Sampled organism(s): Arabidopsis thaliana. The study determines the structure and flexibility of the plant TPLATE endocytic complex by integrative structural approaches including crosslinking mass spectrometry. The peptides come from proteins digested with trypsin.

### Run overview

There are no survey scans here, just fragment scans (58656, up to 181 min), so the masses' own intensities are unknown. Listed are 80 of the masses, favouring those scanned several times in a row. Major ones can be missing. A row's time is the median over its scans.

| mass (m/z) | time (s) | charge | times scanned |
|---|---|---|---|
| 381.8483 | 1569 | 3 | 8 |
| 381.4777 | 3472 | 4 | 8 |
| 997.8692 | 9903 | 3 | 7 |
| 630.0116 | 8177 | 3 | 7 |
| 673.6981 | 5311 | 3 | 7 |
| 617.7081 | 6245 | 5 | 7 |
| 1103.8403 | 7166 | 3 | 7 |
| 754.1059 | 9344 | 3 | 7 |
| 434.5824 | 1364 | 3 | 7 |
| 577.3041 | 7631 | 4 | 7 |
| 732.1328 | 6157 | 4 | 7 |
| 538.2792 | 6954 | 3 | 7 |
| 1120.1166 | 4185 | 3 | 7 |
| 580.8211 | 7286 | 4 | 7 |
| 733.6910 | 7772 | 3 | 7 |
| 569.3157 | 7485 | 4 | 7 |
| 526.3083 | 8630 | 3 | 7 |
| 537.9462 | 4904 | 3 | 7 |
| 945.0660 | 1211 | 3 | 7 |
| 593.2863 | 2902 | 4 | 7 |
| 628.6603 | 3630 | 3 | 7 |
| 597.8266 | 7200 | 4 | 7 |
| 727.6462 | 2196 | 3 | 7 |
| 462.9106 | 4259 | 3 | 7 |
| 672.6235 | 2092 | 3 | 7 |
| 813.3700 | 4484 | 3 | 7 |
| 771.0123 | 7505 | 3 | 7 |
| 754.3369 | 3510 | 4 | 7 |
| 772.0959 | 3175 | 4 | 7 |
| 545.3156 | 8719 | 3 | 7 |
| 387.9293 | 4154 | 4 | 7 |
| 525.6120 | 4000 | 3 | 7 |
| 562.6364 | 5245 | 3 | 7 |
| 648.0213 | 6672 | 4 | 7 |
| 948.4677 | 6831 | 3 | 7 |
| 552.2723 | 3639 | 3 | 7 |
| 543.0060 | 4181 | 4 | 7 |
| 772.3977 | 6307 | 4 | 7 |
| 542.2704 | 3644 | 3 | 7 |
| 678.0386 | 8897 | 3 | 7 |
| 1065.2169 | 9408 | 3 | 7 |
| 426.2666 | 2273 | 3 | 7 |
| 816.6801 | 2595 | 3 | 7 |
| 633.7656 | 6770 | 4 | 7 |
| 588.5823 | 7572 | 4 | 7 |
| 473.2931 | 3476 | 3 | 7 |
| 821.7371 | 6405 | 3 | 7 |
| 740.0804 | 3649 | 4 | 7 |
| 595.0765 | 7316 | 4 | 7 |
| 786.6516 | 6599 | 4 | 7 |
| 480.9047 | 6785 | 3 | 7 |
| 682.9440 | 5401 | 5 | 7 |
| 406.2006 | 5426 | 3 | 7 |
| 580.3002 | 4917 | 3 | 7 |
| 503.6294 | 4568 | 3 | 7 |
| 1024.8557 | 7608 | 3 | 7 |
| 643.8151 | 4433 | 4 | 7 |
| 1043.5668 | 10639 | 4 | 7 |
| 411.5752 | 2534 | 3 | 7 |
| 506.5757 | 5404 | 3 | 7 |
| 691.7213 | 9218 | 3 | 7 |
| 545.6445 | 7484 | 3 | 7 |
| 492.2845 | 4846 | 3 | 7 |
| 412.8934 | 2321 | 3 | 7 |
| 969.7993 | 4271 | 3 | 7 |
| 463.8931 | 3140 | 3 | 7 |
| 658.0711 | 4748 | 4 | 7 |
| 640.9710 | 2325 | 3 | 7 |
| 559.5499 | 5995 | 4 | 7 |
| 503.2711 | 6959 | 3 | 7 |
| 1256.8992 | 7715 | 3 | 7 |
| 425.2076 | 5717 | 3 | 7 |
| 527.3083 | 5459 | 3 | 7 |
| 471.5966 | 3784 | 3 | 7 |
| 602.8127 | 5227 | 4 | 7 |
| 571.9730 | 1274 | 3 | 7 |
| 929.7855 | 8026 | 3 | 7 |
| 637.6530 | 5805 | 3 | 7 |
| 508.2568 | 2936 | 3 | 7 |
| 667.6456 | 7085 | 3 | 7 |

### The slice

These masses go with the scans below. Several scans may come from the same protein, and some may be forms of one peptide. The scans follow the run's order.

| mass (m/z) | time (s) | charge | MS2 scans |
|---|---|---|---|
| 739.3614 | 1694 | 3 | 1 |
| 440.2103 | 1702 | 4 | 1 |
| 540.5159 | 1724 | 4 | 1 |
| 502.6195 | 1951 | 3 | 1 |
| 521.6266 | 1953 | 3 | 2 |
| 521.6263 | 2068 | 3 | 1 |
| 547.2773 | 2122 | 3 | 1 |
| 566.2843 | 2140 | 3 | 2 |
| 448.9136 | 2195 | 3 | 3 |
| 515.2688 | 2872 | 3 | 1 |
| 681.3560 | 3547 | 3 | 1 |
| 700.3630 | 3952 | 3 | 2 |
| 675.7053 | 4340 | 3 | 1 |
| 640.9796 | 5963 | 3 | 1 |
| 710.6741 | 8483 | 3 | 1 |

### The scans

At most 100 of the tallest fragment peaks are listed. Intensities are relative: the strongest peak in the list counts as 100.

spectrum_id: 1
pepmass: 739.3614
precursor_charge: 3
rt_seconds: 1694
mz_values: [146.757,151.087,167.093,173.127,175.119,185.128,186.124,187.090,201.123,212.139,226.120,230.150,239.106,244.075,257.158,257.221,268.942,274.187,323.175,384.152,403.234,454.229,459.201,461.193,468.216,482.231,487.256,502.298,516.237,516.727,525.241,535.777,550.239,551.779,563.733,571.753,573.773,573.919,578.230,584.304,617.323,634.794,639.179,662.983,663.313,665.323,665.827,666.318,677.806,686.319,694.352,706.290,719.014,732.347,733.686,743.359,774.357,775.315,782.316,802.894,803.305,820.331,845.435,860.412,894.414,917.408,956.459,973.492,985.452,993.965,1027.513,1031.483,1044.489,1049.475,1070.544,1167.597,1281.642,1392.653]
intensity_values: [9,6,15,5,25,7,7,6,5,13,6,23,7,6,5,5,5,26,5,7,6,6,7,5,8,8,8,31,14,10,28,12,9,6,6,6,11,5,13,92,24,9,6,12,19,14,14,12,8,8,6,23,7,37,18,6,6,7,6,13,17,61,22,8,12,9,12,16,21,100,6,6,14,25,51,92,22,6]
Top hit: KTPGNDH[Carbamidomethyl]QNPPQIDDVEVR (leaning, 65%) or KTPGND[Carbamidomethyl]HQNPPQIDDVEVR (doubtful, 5%)
Ion assignments for the first candidate:
175.119 → y1
274.187 → y2
502.298 → y4
617.323 → y5
732.347 → y6
845.435 → y7
973.492 → y8
487.256 → y8^2
1070.544 → y9
535.777 → y9^2
1167.597 → y10
584.304 → y10^2
1281.642 → y11
993.965 → y17^2
662.983 → y17^3
1044.489 → y18^2
230.150 → b2
468.216 → b8^2
1049.475 → b9
525.241 → b9^2
573.773 → b10^2
686.319 → b12^2
257.158 → y2-17
956.459 → y8-17
985.452 → y17-17^2
212.139 → b2-18
516.237 → b9-18^2
516.727 → b9-17^2
677.806 → b12-17^2
733.686 → precursor-17^3
226.120 → PQ internal
384.152 → PGND internal
454.229 → PQID internal
578.230 → PGNDH[Carbamidomethyl] internal
706.290 → PGNDH[Carbamidomethyl]Q internal
663.313 → y17^3 isotope

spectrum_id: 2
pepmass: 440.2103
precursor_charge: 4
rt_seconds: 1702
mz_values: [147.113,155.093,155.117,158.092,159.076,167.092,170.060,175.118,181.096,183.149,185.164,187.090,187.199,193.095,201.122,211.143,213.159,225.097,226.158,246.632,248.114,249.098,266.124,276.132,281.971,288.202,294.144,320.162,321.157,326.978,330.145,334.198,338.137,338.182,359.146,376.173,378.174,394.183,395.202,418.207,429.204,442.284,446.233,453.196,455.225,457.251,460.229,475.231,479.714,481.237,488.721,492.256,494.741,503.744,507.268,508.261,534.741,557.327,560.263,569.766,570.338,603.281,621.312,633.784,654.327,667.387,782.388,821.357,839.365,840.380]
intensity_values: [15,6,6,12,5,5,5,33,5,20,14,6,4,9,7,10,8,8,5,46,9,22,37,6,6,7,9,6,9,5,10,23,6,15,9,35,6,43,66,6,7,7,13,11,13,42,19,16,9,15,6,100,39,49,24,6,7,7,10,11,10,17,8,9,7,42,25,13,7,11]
Top hit: HQQLFQHSMEPGYR (confident, 99%)
Ion assignments:
175.118 → y1
338.182 → y2
395.202 → y3
492.256 → y4
246.632 → y4^2
839.365 → y7
488.721 → y8^2
266.124 → b2
394.183 → b3
507.268 → b4
654.327 → b5
782.388 → b6
460.229 → b7^2
503.744 → b8^2
633.784 → b10^2
158.092 → y1-17
321.157 → y2-17
378.174 → y3-17
475.231 → y4-17
603.281 → y5-18
821.357 → y7-18
479.714 → y8-18^2
248.114 → b2-18
249.098 → b2-17
376.173 → b3-18
494.741 → b8-18^2
560.263 → b9-18^2
225.097 → HS internal
276.132 → FQ internal

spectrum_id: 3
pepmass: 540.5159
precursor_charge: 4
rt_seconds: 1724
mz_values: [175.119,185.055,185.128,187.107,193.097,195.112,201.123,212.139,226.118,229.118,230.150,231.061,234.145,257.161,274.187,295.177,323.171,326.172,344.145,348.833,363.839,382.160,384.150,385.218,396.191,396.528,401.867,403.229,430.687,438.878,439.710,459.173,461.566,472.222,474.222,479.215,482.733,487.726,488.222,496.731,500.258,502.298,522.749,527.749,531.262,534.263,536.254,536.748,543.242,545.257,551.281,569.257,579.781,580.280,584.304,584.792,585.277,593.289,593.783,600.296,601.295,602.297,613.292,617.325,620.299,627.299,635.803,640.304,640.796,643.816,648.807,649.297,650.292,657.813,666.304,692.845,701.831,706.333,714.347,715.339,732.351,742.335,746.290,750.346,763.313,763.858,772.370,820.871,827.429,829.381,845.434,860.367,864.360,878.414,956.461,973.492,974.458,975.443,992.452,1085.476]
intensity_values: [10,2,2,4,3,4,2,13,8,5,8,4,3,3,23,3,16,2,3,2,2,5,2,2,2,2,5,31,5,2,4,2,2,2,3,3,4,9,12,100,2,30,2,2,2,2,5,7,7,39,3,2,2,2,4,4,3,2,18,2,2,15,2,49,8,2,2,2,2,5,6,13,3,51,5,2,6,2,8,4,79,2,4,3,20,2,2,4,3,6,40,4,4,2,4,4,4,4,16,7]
Top hit: KTPGNDHQNPPQIDDVEVR (confident, 99%)
Ion assignments:
175.119 → y1
274.187 → y2
403.229 → y3
502.298 → y4
617.325 → y5
732.351 → y6
845.434 → y7
973.492 → y8
584.304 → y10^2
230.150 → b2
613.292 → b6
750.346 → b7
878.414 → b8
439.710 → b8^2
992.452 → b9
496.731 → b9^2
545.257 → b10^2
363.839 → b10^3
593.783 → b11^2
396.191 → b11^3
657.813 → b12^2
438.878 → b12^3
829.381 → b15^2
257.161 → y2-17
385.218 → y3-18
600.296 → y5-17
827.429 → y7-18
956.461 → y8-17
212.139 → b2-18
487.726 → b9-18^2
488.222 → b9-17^2
536.748 → b10-17^2
648.807 → b12-18^2
649.297 → b12-17^2
820.871 → b15-17^2
195.112 → PP internal
201.123 → ID-28 internal
226.118 → PQ internal
229.118 → ID internal
231.061 → DD internal
323.171 → PPQ internal
344.145 → IDD internal
384.150 → PGND internal
459.173 → DDVE internal
551.281 → PPQID internal
569.257 → PQIDD internal
666.304 → PPQIDD internal
396.528 → b11^3 isotope

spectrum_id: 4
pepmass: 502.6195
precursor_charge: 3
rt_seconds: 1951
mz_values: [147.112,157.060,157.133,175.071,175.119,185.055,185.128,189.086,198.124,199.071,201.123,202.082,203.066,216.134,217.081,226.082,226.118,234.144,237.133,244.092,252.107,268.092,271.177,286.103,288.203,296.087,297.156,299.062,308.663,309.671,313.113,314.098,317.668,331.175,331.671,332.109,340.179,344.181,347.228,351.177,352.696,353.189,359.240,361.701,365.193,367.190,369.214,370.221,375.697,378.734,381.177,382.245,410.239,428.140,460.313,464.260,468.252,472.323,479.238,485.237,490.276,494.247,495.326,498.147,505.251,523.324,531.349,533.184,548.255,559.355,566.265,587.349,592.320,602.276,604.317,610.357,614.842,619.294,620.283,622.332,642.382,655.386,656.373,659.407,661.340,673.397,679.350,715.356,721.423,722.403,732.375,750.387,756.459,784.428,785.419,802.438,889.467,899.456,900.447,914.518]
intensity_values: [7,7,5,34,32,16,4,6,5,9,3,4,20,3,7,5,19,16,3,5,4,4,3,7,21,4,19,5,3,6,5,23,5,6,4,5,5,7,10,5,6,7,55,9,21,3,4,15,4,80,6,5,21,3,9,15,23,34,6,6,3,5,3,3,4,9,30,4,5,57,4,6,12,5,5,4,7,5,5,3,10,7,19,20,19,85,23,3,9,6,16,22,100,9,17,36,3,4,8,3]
Top hit: LNHVQSAPQALLSK (confident, 99%)
Ion assignments:
147.112 → y1
234.144 → y2
347.228 → y3
460.313 → y4
531.349 → y5
659.407 → y6
756.459 → y7
378.734 → y7^2
365.193 → b3
464.260 → b4
592.320 → b5
679.350 → b6
340.179 → b6^2
750.387 → b7
375.697 → b7^2
216.134 → y2-18
642.382 → y6-17
370.221 → y7-17^2
661.340 → b6-18
331.175 → b6-18^2
732.375 → b7-18
297.156 → APQ internal
351.177 → NHV internal
410.239 → PQAL internal
479.238 → NHVQ internal
523.324 → PQALL internal
610.357 → PQALLS internal

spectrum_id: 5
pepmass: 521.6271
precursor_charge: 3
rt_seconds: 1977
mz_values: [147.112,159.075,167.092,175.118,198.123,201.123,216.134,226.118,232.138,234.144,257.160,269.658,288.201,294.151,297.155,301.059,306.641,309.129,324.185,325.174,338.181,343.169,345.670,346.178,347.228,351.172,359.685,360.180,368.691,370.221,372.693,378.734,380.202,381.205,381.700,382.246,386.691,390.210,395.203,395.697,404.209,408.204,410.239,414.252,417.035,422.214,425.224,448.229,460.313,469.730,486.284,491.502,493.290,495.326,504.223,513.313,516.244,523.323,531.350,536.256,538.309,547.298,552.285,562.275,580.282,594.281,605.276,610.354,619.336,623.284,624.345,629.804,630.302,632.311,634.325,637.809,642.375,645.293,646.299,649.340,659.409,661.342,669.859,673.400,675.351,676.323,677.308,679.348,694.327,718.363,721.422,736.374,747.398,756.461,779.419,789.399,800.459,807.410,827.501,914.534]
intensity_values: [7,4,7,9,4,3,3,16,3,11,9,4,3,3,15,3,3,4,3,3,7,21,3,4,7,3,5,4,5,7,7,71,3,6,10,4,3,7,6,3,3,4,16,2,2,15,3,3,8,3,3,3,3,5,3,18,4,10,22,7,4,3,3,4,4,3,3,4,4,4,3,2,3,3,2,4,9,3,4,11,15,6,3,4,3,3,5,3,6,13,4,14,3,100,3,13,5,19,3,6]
Top hit: [Carbamidomethyl]-LNHVQSAPQALLSK (tentative, 45%) or LNH[Carbamidomethyl]VQSAPQALLSK (doubtful, 25%)
Ion assignments for the first candidate:
147.112 → y1
234.144 → y2
347.228 → y3
460.313 → y4
531.350 → y5
659.409 → y6
756.461 → y7
378.734 → y7^2
827.501 → y8
414.252 → y8^2
914.534 → y9
422.214 → b3
649.340 → b5
325.174 → b5^2
736.374 → b6
368.691 → b6^2
807.410 → b7
404.209 → b7^2
552.285 → b10^2
216.134 → y2-18
370.221 → y7-17^2
632.311 → b5-17
718.363 → b6-18
359.685 → b6-18^2
360.180 → b6-17^2
789.399 → b7-18
395.203 → b7-18^2
395.697 → b7-17^2
257.160 → a2
779.419 → a7
159.075 → SA internal
198.123 → PQ-28 internal
201.123 → LS internal
226.118 → PQ internal
297.155 → APQ internal
410.239 → PQAL internal
523.323 → PQALL internal
610.354 → PQALLS internal

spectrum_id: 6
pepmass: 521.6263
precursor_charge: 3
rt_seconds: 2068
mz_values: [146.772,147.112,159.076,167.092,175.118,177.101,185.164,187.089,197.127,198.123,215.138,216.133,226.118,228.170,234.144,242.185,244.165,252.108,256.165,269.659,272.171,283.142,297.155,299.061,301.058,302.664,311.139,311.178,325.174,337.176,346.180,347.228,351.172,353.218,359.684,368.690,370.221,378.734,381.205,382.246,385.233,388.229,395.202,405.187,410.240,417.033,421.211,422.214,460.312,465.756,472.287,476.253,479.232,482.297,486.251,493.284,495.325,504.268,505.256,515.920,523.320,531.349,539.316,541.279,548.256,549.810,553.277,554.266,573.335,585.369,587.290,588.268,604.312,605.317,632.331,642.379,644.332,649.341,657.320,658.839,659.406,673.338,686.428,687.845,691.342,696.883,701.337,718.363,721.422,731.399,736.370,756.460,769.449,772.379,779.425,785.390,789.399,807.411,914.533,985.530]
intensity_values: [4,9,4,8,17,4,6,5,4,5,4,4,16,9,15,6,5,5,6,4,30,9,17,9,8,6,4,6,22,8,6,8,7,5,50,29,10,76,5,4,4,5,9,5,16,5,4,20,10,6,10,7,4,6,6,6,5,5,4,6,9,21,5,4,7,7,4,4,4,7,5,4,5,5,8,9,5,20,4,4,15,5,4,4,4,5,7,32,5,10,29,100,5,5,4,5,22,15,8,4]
Relative to scan 4, this peptide measures about 57.02 Da heavier. Shared peaks include that scan's y1, y2, y3, y4, y5, y6, y7 and y7^2. Shifted by that mass, divided by the ion's charge: that scan's b3 to 422.214, b5 to 649.341, b6 to 736.370, b6^2 to 368.690, b7 to 807.411.
Top hit: [Carbamidomethyl]-LNHVQSAPQALLSK (leaning, 75%) or LNH[Carbamidomethyl]VQSAPQALLSK (doubtful, 10%)
Ion assignments for the first candidate:
147.112 → y1
234.144 → y2
347.228 → y3
460.312 → y4
531.349 → y5
659.406 → y6
756.460 → y7
378.734 → y7^2
914.533 → y9
696.883 → y13^2
422.214 → b3
649.341 → b5
325.174 → b5^2
736.370 → b6
368.690 → b6^2
807.411 → b7
216.133 → y2-18
642.379 → y6-17
370.221 → y7-17^2
405.187 → b3-17
718.363 → b6-18
359.684 → b6-18^2
789.399 → b7-18
395.202 → b7-18^2
159.076 → SA internal
198.123 → PQ-28 internal
226.118 → PQ internal
252.108 → NH internal
297.155 → APQ internal
410.240 → PQAL internal
479.232 → NHVQ internal
523.320 → PQALL internal

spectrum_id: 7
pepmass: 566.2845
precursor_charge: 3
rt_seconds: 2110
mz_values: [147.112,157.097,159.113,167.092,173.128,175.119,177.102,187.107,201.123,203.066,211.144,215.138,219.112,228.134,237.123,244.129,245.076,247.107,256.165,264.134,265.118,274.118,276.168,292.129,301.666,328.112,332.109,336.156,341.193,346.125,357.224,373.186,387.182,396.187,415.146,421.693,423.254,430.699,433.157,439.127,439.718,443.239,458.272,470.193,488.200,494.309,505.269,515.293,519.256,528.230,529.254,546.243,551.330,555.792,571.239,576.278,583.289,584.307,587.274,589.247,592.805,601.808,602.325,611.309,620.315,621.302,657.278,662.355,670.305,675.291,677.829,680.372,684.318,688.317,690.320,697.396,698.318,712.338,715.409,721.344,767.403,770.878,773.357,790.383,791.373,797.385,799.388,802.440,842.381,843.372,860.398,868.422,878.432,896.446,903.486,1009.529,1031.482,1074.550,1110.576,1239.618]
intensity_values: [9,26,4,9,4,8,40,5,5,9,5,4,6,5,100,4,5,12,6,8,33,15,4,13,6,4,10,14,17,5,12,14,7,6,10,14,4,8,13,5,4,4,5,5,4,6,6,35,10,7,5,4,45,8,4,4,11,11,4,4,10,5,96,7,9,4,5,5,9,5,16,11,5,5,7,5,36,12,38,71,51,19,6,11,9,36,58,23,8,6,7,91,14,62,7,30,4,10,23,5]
Top hit: VGVSDETLESEPLH[Carbamidomethyl]K (fairly confident, 85%)
Ion assignments:
147.112 → y1
341.193 → y2
551.330 → y4
276.168 → y4^2
680.372 → y5
767.403 → y6
896.446 → y7
1009.529 → y8
505.269 → y8^2
1110.576 → y9
555.792 → y9^2
1239.618 → y10
620.315 → y10^2
677.829 → y11^2
721.344 → y12^2
770.878 → y13^2
799.388 → y14^2
157.097 → b2
256.165 → b3
688.317 → b7
662.355 → y5-18
878.432 → y7-18
439.718 → y7-18^2
611.309 → y10-18^2
712.338 → y12-18^2
790.383 → y14-18^2
670.305 → b7-18
244.129 → GVS internal
328.112 → DET-18 internal
332.109 → SDE internal
346.125 → DET internal
433.157 → SDET internal

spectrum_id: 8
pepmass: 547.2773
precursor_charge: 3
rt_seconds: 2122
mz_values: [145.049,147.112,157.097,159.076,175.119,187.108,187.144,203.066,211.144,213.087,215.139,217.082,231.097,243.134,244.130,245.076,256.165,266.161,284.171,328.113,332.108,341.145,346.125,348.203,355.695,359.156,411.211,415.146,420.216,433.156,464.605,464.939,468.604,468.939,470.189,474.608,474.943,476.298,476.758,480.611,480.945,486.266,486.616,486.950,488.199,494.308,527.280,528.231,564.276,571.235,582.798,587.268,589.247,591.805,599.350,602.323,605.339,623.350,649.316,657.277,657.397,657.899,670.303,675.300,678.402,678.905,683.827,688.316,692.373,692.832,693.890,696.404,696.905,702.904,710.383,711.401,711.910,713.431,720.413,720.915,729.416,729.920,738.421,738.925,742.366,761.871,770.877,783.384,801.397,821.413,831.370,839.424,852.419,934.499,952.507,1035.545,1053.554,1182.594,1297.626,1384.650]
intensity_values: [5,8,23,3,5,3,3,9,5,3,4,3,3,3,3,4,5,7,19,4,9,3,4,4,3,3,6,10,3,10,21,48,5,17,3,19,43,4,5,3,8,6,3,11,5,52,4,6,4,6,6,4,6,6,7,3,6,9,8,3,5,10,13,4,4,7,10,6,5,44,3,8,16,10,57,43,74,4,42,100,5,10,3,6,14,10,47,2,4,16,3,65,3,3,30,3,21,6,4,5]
Compared with scan 7, this peptide measures about 57.02 Da lighter. Shared peaks include scan 7's b2, b3, b7 and y1. Moved by the same mass: that scan's y2 to 284.171, y4 to 494.308, y5 to 623.350, y6 to 710.383, y7 to 839.424.
Top hit: VGVSDETLESEPLHK (confident, 99%)
Ion assignments:
147.112 → y1
284.171 → y2
494.308 → y4
623.350 → y5
710.383 → y6
355.695 → y6^2
839.424 → y7
420.216 → y7^2
952.507 → y8
476.758 → y8^2
1053.554 → y9
527.280 → y9^2
1182.594 → y10
591.805 → y10^2
1297.626 → y11
649.316 → y11^2
1384.650 → y12
692.832 → y12^2
742.366 → y13^2
770.877 → y14^2
157.097 → b2
256.165 → b3
587.268 → b6
688.316 → b7
801.397 → b8
266.161 → y2-18
476.298 → y4-18
605.339 → y5-18
692.373 → y6-18
821.413 → y7-18
411.211 → y7-18^2
934.499 → y8-18
1035.545 → y9-18
582.798 → y10-18^2
683.827 → y12-18^2
761.871 → y14-18^2
670.303 → b7-18
783.384 → b8-18
187.108 → VS internal
187.144 → TL-28 internal
203.066 → SD internal
211.144 → PL internal
213.087 → ET-18 internal
215.139 → TL internal
217.082 → ES internal
231.097 → ET internal
243.134 → LE internal
244.130 → GVS internal
245.076 → DE internal
328.113 → DET-18 internal
332.108 → SDE internal
346.125 → DET internal
348.203 → PLH internal
359.156 → GVSD internal
433.156 → SDET internal

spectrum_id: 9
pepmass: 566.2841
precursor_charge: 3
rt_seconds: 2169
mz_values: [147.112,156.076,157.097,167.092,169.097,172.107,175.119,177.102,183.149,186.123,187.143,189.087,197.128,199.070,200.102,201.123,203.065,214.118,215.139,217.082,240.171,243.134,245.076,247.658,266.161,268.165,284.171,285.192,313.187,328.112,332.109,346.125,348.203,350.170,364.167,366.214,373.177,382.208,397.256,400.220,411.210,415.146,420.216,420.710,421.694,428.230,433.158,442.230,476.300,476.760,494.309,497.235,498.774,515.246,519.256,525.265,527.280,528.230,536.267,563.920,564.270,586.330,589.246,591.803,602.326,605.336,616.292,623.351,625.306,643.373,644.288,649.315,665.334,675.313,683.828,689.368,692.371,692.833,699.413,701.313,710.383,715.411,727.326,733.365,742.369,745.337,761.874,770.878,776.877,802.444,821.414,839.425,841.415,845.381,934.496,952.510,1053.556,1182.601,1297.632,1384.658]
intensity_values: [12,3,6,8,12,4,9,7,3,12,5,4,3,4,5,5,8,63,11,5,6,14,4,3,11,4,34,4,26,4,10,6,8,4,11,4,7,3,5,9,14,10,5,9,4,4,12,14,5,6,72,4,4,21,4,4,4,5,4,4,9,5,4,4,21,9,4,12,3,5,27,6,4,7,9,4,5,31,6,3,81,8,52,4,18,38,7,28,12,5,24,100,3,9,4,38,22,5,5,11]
Relative to scan 8, this peptide measures about 57.02 Da heavier. Recurring here: scan 8's y10, y10^2, y11, y11^2, y12, y12^2, y13^2 and y14^2. Moved by the same mass: scan 8's b2 to 214.118, b3 to 313.187, b6 to 644.288, b7 to 745.337.
Top hit: [Carbamidomethyl]-VGVSDETLESEPLHK (fairly confident, 90%)
Ion assignments:
147.112 → y1
284.171 → y2
397.256 → y3
494.309 → y4
247.658 → y4^2
623.351 → y5
710.383 → y6
839.425 → y7
420.216 → y7^2
952.510 → y8
476.760 → y8^2
1053.556 → y9
527.280 → y9^2
1182.601 → y10
591.803 → y10^2
1297.632 → y11
649.315 → y11^2
1384.658 → y12
692.833 → y12^2
742.369 → y13^2
770.878 → y14^2
157.097 → b1
214.118 → b2
313.187 → b3
400.220 → b4
515.246 → b5
644.288 → b6
745.337 → b7
266.161 → y2-18
476.300 → y4-18
605.336 → y5-18
692.371 → y6-18
821.414 → y7-18
411.210 → y7-18^2
934.496 → y8-18
683.828 → y12-18^2
733.365 → y13-18^2
761.874 → y14-18^2
382.208 → b4-18
497.235 → b5-18
727.326 → b7-18
186.123 → a2
285.192 → a3
616.292 → a6
187.143 → TL-28 internal
189.087 → ES-28 internal
197.128 → TL-18 internal
199.070 → ES-18 internal
203.065 → SD internal
215.139 → TL internal
217.082 → ES internal
243.134 → LE internal
245.076 → DE internal
328.112 → DET-18 internal
332.109 → SDE internal
346.125 → DET internal
348.203 → PLH internal
433.158 → SDET internal

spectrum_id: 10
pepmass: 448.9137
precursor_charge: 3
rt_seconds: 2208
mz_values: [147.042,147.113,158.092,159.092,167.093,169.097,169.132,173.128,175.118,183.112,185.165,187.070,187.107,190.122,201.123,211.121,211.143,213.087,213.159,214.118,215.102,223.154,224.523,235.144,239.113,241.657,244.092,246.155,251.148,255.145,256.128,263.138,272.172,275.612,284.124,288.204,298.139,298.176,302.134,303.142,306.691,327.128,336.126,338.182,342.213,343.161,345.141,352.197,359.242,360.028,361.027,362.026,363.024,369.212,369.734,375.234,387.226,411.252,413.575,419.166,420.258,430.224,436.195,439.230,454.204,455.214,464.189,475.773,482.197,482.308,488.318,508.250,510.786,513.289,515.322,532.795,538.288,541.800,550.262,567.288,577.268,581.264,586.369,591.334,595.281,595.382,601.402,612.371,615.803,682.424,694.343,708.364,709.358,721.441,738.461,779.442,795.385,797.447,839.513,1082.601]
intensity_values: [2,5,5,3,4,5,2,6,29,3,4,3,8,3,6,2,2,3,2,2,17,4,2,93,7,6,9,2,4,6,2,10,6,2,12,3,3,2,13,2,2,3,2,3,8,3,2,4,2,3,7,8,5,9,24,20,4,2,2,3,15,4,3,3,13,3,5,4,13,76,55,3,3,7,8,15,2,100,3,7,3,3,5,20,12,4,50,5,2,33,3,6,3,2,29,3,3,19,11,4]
Top hit: YVGGETHIISIR (confident, 99%)
Ion assignments:
175.118 → y1
288.204 → y2
375.234 → y3
488.318 → y4
601.402 → y5
738.461 → y6
369.734 → y6^2
839.513 → y7
420.258 → y7^2
513.289 → y9^2
1082.601 → y10
541.800 → y10^2
591.334 → y11^2
263.138 → b2
158.092 → y1-17
721.441 → y6-17
411.252 → y7-18^2
475.773 → y8-18^2
532.795 → y10-18^2
235.144 → a2
173.128 → IS-28 internal
183.112 → IS-18 internal
187.070 → GE internal
201.123 → IS internal
211.121 → TH-28 internal
214.118 → VGG internal
223.154 → HI-28 internal
239.113 → TH internal
244.092 → GGE internal
251.148 → HI internal
343.161 → VGGE internal
345.141 → GGET internal
352.197 → THI internal

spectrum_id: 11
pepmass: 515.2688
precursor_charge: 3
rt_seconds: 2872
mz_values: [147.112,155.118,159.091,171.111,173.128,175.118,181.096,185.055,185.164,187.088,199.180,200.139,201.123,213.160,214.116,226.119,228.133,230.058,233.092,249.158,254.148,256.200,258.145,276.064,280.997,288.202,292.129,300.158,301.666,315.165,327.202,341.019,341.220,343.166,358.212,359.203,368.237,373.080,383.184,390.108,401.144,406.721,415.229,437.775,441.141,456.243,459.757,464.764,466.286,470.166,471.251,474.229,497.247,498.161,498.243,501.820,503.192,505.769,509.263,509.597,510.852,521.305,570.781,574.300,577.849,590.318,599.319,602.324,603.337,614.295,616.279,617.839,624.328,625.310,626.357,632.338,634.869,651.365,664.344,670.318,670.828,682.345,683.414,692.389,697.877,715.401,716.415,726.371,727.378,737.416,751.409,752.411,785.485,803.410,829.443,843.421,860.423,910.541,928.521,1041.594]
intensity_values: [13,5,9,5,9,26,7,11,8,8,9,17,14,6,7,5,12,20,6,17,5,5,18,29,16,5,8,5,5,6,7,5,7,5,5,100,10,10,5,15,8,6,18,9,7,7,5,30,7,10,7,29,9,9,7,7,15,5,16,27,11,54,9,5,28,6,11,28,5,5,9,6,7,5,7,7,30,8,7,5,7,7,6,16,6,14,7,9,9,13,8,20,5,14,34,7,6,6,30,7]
Top hit: C[Carbamidomethyl]DNLLVNLKDPSR (confident, 99%)
Ion assignments:
175.118 → y1
359.203 → y3
474.229 → y4
602.324 → y5
301.666 → y5^2
715.401 → y6
358.212 → y6^2
829.443 → y7
415.229 → y7^2
928.521 → y8
464.764 → y8^2
1041.594 → y9
521.305 → y9^2
577.849 → y10^2
634.869 → y11^2
692.389 → y12^2
276.064 → b2
390.108 → b3
503.192 → b4
616.279 → b5
406.721 → y7-17^2
626.357 → y11-17^2
373.080 → b3-17
509.263 → precursor-18^3
509.597 → precursor-17^3
185.164 → LV-28 internal
200.139 → NL-28 internal
213.160 → LV internal
214.116 → VN internal
228.133 → NL internal
327.202 → LVN internal
341.220 → NLL internal
456.243 → DNLL internal

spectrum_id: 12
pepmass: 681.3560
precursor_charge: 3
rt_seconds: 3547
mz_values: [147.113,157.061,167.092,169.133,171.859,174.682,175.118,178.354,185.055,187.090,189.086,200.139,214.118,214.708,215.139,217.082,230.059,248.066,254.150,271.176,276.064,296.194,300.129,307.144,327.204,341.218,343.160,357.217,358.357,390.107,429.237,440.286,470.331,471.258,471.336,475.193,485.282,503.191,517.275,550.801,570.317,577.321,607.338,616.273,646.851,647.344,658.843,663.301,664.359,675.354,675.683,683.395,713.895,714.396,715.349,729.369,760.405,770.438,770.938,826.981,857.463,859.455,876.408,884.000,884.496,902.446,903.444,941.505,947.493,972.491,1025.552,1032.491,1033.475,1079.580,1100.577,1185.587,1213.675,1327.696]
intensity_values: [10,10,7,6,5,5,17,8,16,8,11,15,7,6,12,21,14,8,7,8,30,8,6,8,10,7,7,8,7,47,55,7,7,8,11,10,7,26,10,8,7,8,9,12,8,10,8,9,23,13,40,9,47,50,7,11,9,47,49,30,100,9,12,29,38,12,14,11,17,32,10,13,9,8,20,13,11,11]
Against scan 11, the neutral mass is about 498.26 Da heavier. Shared peaks include that scan's b2, b3, b4 and b5. Moved by the same mass, divided by the ion's charge: scan 11's y3 to 857.463 (y7 here), y4 to 972.491 (y8 here), y5 to 1100.577 (y9 here), y5^2 to 550.801 (y9^2 here), y6 to 1213.675 (y10 here).
Top hit: C[Carbamidomethyl]DNLLVNLKDPSRPIC[Carbamidomethyl]K (confident, 99%)
Ion assignments:
147.113 → y1
307.144 → y2
517.275 → y4
760.405 → y6
857.463 → y7
429.237 → y7^2
972.491 → y8
1100.577 → y9
550.801 → y9^2
1213.675 → y10
607.338 → y10^2
1327.696 → y11
664.359 → y11^2
713.895 → y12^2
770.438 → y13^2
826.981 → y14^2
884.000 → y15^2
941.505 → y16^2
276.064 → b2
390.107 → b3
503.191 → b4
616.273 → b5
715.349 → b6
1185.587 → b10
859.455 → b15-18^2
248.066 → a2
475.193 → a4
675.354 → precursor-18^3
675.683 → precursor-17^3
214.118 → VN internal
327.204 → LVN internal
341.218 → NLL internal
343.160 → DNL internal
440.286 → NLLV internal
471.258 → NLKD internal
714.396 → y12^2 isotope
770.938 → y13^2 isotope
884.496 → y15^2 isotope

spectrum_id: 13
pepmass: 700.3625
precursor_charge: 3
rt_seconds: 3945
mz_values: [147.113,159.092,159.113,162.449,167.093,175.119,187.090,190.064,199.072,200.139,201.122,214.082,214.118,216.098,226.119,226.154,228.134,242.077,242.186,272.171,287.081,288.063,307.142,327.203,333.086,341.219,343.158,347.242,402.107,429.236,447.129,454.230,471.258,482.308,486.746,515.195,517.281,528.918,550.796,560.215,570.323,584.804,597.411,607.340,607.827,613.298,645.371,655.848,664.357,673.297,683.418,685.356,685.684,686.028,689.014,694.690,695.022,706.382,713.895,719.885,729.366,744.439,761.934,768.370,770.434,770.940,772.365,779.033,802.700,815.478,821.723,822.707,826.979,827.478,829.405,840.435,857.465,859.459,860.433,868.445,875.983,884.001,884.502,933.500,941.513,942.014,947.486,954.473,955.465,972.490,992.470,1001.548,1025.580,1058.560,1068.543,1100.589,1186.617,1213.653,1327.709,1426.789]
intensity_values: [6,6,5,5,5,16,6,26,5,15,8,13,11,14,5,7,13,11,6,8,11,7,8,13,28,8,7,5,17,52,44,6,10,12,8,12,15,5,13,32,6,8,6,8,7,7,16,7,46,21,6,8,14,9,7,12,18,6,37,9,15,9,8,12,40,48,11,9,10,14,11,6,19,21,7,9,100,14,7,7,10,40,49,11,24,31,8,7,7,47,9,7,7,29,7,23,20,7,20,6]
Compared with scan 12, this peptide measures about 57.02 Da heavier. Recurring here: scan 12's y10^2, y11, y11^2, y12^2, y13^2, y14^2, y15^2 and y16^2. Shifted by that mass: that scan's b2 to 333.086, b3 to 447.129, b4 to 560.215, b5 to 673.297, b6 to 772.365.
Top hit: [Carbamidomethyl]-C[Carbamidomethyl]DNLLVNLKDPSRPIC[Carbamidomethyl]K (fairly confident, 90%)
Ion assignments:
147.113 → y1
307.142 → y2
517.281 → y4
857.465 → y7
429.236 → y7^2
972.490 → y8
486.746 → y8^2
1100.589 → y9
550.796 → y9^2
607.340 → y10^2
1327.709 → y11
664.357 → y11^2
1426.789 → y12
713.895 → y12^2
770.434 → y13^2
826.979 → y14^2
884.001 → y15^2
941.513 → y16^2
333.086 → b2
447.129 → b3
560.215 → b4
673.297 → b5
772.365 → b6
840.435 → b14^2
954.473 → y8-18
955.465 → y8-17
655.848 → y11-17^2
613.298 → b10-17^2
190.064 → a1
694.690 → precursor-17^3
200.139 → NL-28 internal
214.118 → VN internal
228.134 → NL internal
242.186 → LK internal
327.203 → LVN internal
341.219 → NLL internal
343.158 → DNL internal
471.258 → NLKD internal
695.022 → precursor-17^3 isotope
770.940 → y13^2 isotope
827.478 → y14^2 isotope
884.502 → y15^2 isotope
942.014 → y16^2 isotope

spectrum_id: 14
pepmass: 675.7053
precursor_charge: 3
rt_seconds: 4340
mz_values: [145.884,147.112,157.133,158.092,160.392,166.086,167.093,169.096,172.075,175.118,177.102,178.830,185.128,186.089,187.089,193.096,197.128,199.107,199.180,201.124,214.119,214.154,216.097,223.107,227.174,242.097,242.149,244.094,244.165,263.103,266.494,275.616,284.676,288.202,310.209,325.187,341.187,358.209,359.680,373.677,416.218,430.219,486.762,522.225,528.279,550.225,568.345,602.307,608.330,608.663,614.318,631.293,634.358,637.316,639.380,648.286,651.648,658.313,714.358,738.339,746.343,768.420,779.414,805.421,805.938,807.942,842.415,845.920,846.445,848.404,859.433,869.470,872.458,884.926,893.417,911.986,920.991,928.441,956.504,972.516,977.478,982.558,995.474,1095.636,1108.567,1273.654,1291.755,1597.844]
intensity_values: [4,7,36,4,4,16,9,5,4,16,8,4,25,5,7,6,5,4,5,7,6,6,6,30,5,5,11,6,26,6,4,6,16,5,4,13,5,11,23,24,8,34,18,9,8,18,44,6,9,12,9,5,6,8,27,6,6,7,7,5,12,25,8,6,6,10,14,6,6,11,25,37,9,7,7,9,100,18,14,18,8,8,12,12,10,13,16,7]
Top hit: IAPEEH[Carbamidomethyl]PVLLTEAPLNPK (tentative, 60%) or IAPEE[Carbamidomethyl]HPVLLTEAPLNPK (doubtful, 15%)
Ion assignments for the first candidate:
147.112 → y1
244.165 → y2
358.209 → y3
568.345 → y5
284.676 → y5^2
639.380 → y6
768.420 → y7
869.470 → y8
982.558 → y9
1095.636 → y10
1291.755 → y12
807.942 → y14^2
872.458 → y15^2
920.991 → y16^2
956.504 → y17^2
185.128 → b2
341.187 → y3-17
1597.844 → y14-17
911.986 → y16-18^2
157.133 → a2
169.096 → AP internal
197.128 → PV internal
199.180 → LL-28 internal
227.174 → LL internal
310.209 → PVL internal
325.187 → PLN internal
550.225 → PEEH[Carbamidomethyl] internal
746.343 → PEEH[Carbamidomethyl]PV internal

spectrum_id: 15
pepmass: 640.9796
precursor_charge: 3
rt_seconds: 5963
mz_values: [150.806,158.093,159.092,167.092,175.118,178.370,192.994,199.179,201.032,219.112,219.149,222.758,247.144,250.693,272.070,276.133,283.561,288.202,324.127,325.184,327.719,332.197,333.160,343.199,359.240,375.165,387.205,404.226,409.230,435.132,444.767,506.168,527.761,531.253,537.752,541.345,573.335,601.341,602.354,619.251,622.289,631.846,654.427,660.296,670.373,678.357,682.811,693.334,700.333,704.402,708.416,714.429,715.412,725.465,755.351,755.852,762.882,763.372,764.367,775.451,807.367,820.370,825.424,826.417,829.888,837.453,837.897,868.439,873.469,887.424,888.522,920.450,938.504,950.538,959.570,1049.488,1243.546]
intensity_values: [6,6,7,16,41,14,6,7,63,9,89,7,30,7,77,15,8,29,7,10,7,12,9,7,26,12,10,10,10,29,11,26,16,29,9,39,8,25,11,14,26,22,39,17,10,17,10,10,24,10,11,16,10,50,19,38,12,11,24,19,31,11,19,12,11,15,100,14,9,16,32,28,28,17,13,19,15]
Top hit: FVFQGVH[Carbamidomethyl]EIFEGSPDR (fairly confident, 90%)
Ion assignments:
175.118 → y1
387.205 → y3
531.253 → y5
660.296 → y6
807.367 → y7
920.450 → y8
1049.488 → y9
622.289 → y10^2
700.333 → y12^2
764.367 → y13^2
837.897 → y14^2
887.424 → y15^2
247.144 → b2
678.357 → b6
158.093 → y1-17
755.351 → y13-18^2
755.852 → y13-17^2
219.149 → a2

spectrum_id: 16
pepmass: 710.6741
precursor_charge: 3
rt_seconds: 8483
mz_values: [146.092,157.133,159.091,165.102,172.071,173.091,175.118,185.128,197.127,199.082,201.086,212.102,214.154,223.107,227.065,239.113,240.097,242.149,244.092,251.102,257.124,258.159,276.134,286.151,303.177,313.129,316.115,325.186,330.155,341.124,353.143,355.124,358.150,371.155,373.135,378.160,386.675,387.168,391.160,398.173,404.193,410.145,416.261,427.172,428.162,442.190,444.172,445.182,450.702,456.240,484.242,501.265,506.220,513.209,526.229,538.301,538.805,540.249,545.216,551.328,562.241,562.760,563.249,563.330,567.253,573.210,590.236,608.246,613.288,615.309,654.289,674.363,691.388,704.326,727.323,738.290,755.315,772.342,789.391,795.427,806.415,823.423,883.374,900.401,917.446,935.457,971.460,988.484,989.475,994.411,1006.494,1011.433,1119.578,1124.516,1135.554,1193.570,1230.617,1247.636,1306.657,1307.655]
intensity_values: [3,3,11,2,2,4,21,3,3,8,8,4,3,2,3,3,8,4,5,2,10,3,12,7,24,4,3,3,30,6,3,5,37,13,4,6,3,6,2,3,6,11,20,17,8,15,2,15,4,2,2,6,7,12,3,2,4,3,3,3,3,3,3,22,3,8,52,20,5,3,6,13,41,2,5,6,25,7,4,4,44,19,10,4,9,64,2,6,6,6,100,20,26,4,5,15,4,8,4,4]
Top hit: [Carbamidomethyl]-NWSYFQQLAEDQFIQR (fairly confident, 85%)
Ion assignments:
175.118 → y1
303.177 → y2
416.261 → y3
563.330 → y4
691.388 → y5
806.415 → y6
935.457 → y7
1006.494 → y8
1119.578 → y9
1247.636 → y10
172.071 → b1
358.150 → b2
445.182 → b3
608.246 → b4
755.315 → b5
883.374 → b6
1011.433 → b7
1124.516 → b8
286.151 → y2-17
674.363 → y5-17
789.391 → y6-17
917.446 → y7-18
988.484 → y8-18
989.475 → y8-17
1230.617 → y10-17
971.460 → y15-17^2
341.124 → b2-17
427.172 → b3-18
590.236 → b4-18
738.290 → b5-17
994.411 → b7-17
330.155 → a2
727.323 → a5
157.133 → LA-28 internal
173.091 → AE-28 internal
185.128 → LA internal
201.086 → AE internal
214.154 → QL-28 internal
223.107 → SY-28 internal
242.149 → QL internal
244.092 → DQ internal
251.102 → SY internal
257.124 → QQ internal
276.134 → FQ internal
316.115 → AED internal
355.124 → EDQ-18 internal
373.135 → EDQ internal
391.160 → DQF internal
398.173 → SYF internal
404.193 → FQQ internal
444.172 → AEDQ internal
526.229 → SYFQ internal
567.253 → YFQQ internal
159.091 → W immonium

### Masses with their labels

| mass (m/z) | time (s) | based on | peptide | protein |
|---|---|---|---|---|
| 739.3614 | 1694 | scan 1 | KTPGNDH[Carbamidomethyl]QNPPQIDDVEVR (uncertain) | RAF20, if the peptide is right |
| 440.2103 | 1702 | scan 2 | HQQLFQHSMEPGYR | RAF20 |
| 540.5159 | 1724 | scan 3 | KTPGNDHQNPPQIDDVEVR | RAF20 |
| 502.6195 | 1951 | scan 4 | LNHVQSAPQALLSK | RAF20 |
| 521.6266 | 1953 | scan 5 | [Carbamidomethyl]-LNHVQSAPQALLSK (only a guess) | RAF20, if the peptide is right |
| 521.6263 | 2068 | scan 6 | [Carbamidomethyl]-LNHVQSAPQALLSK (site uncertain) | RAF20 |
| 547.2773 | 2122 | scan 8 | VGVSDETLESEPLHK | RAF20 |
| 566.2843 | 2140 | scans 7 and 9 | [Carbamidomethyl]-VGVSDETLESEPLHK | RAF20 |
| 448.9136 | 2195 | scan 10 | YVGGETHIISIR | RAF20 |
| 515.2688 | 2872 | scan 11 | C[Carbamidomethyl]DNLLVNLKDPSR | RAF20 |
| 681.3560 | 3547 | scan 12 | C[Carbamidomethyl]DNLLVNLKDPSRPIC[Carbamidomethyl]K | RAF20 |
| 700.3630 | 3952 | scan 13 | [Carbamidomethyl]-C[Carbamidomethyl]DNLLVNLKDPSRPIC[Carbamidomethyl]K | RAF20 |
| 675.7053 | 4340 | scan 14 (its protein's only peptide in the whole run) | IAPEEH[Carbamidomethyl]PVLLTEAPLNPK (uncertain) | ACT8 (or a close relative), if the peptide is right (rests on one peptide) |
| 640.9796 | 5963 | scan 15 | FVFQGVH[Carbamidomethyl]EIFEGSPDR | At1g15730/F7H2_7 (Q9LMR1) |
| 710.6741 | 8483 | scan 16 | [Carbamidomethyl]-NWSYFQQLAEDQFIQR | RAF20 |

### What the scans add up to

- Scans 2, 3, 4, 6, 7, 8, 9, 10, 11, 12, 13 and 16: 8 peptides of RAF-like serine/threonine-protein kinase 20 (RAF20, Q9SAJ2). These scans cover residues 6-19, 139-152, 198-209, 527-545, 711-725, 821-836 and 1096-1112 of its 1248 residues. Scans 1 and 5 may belong here too.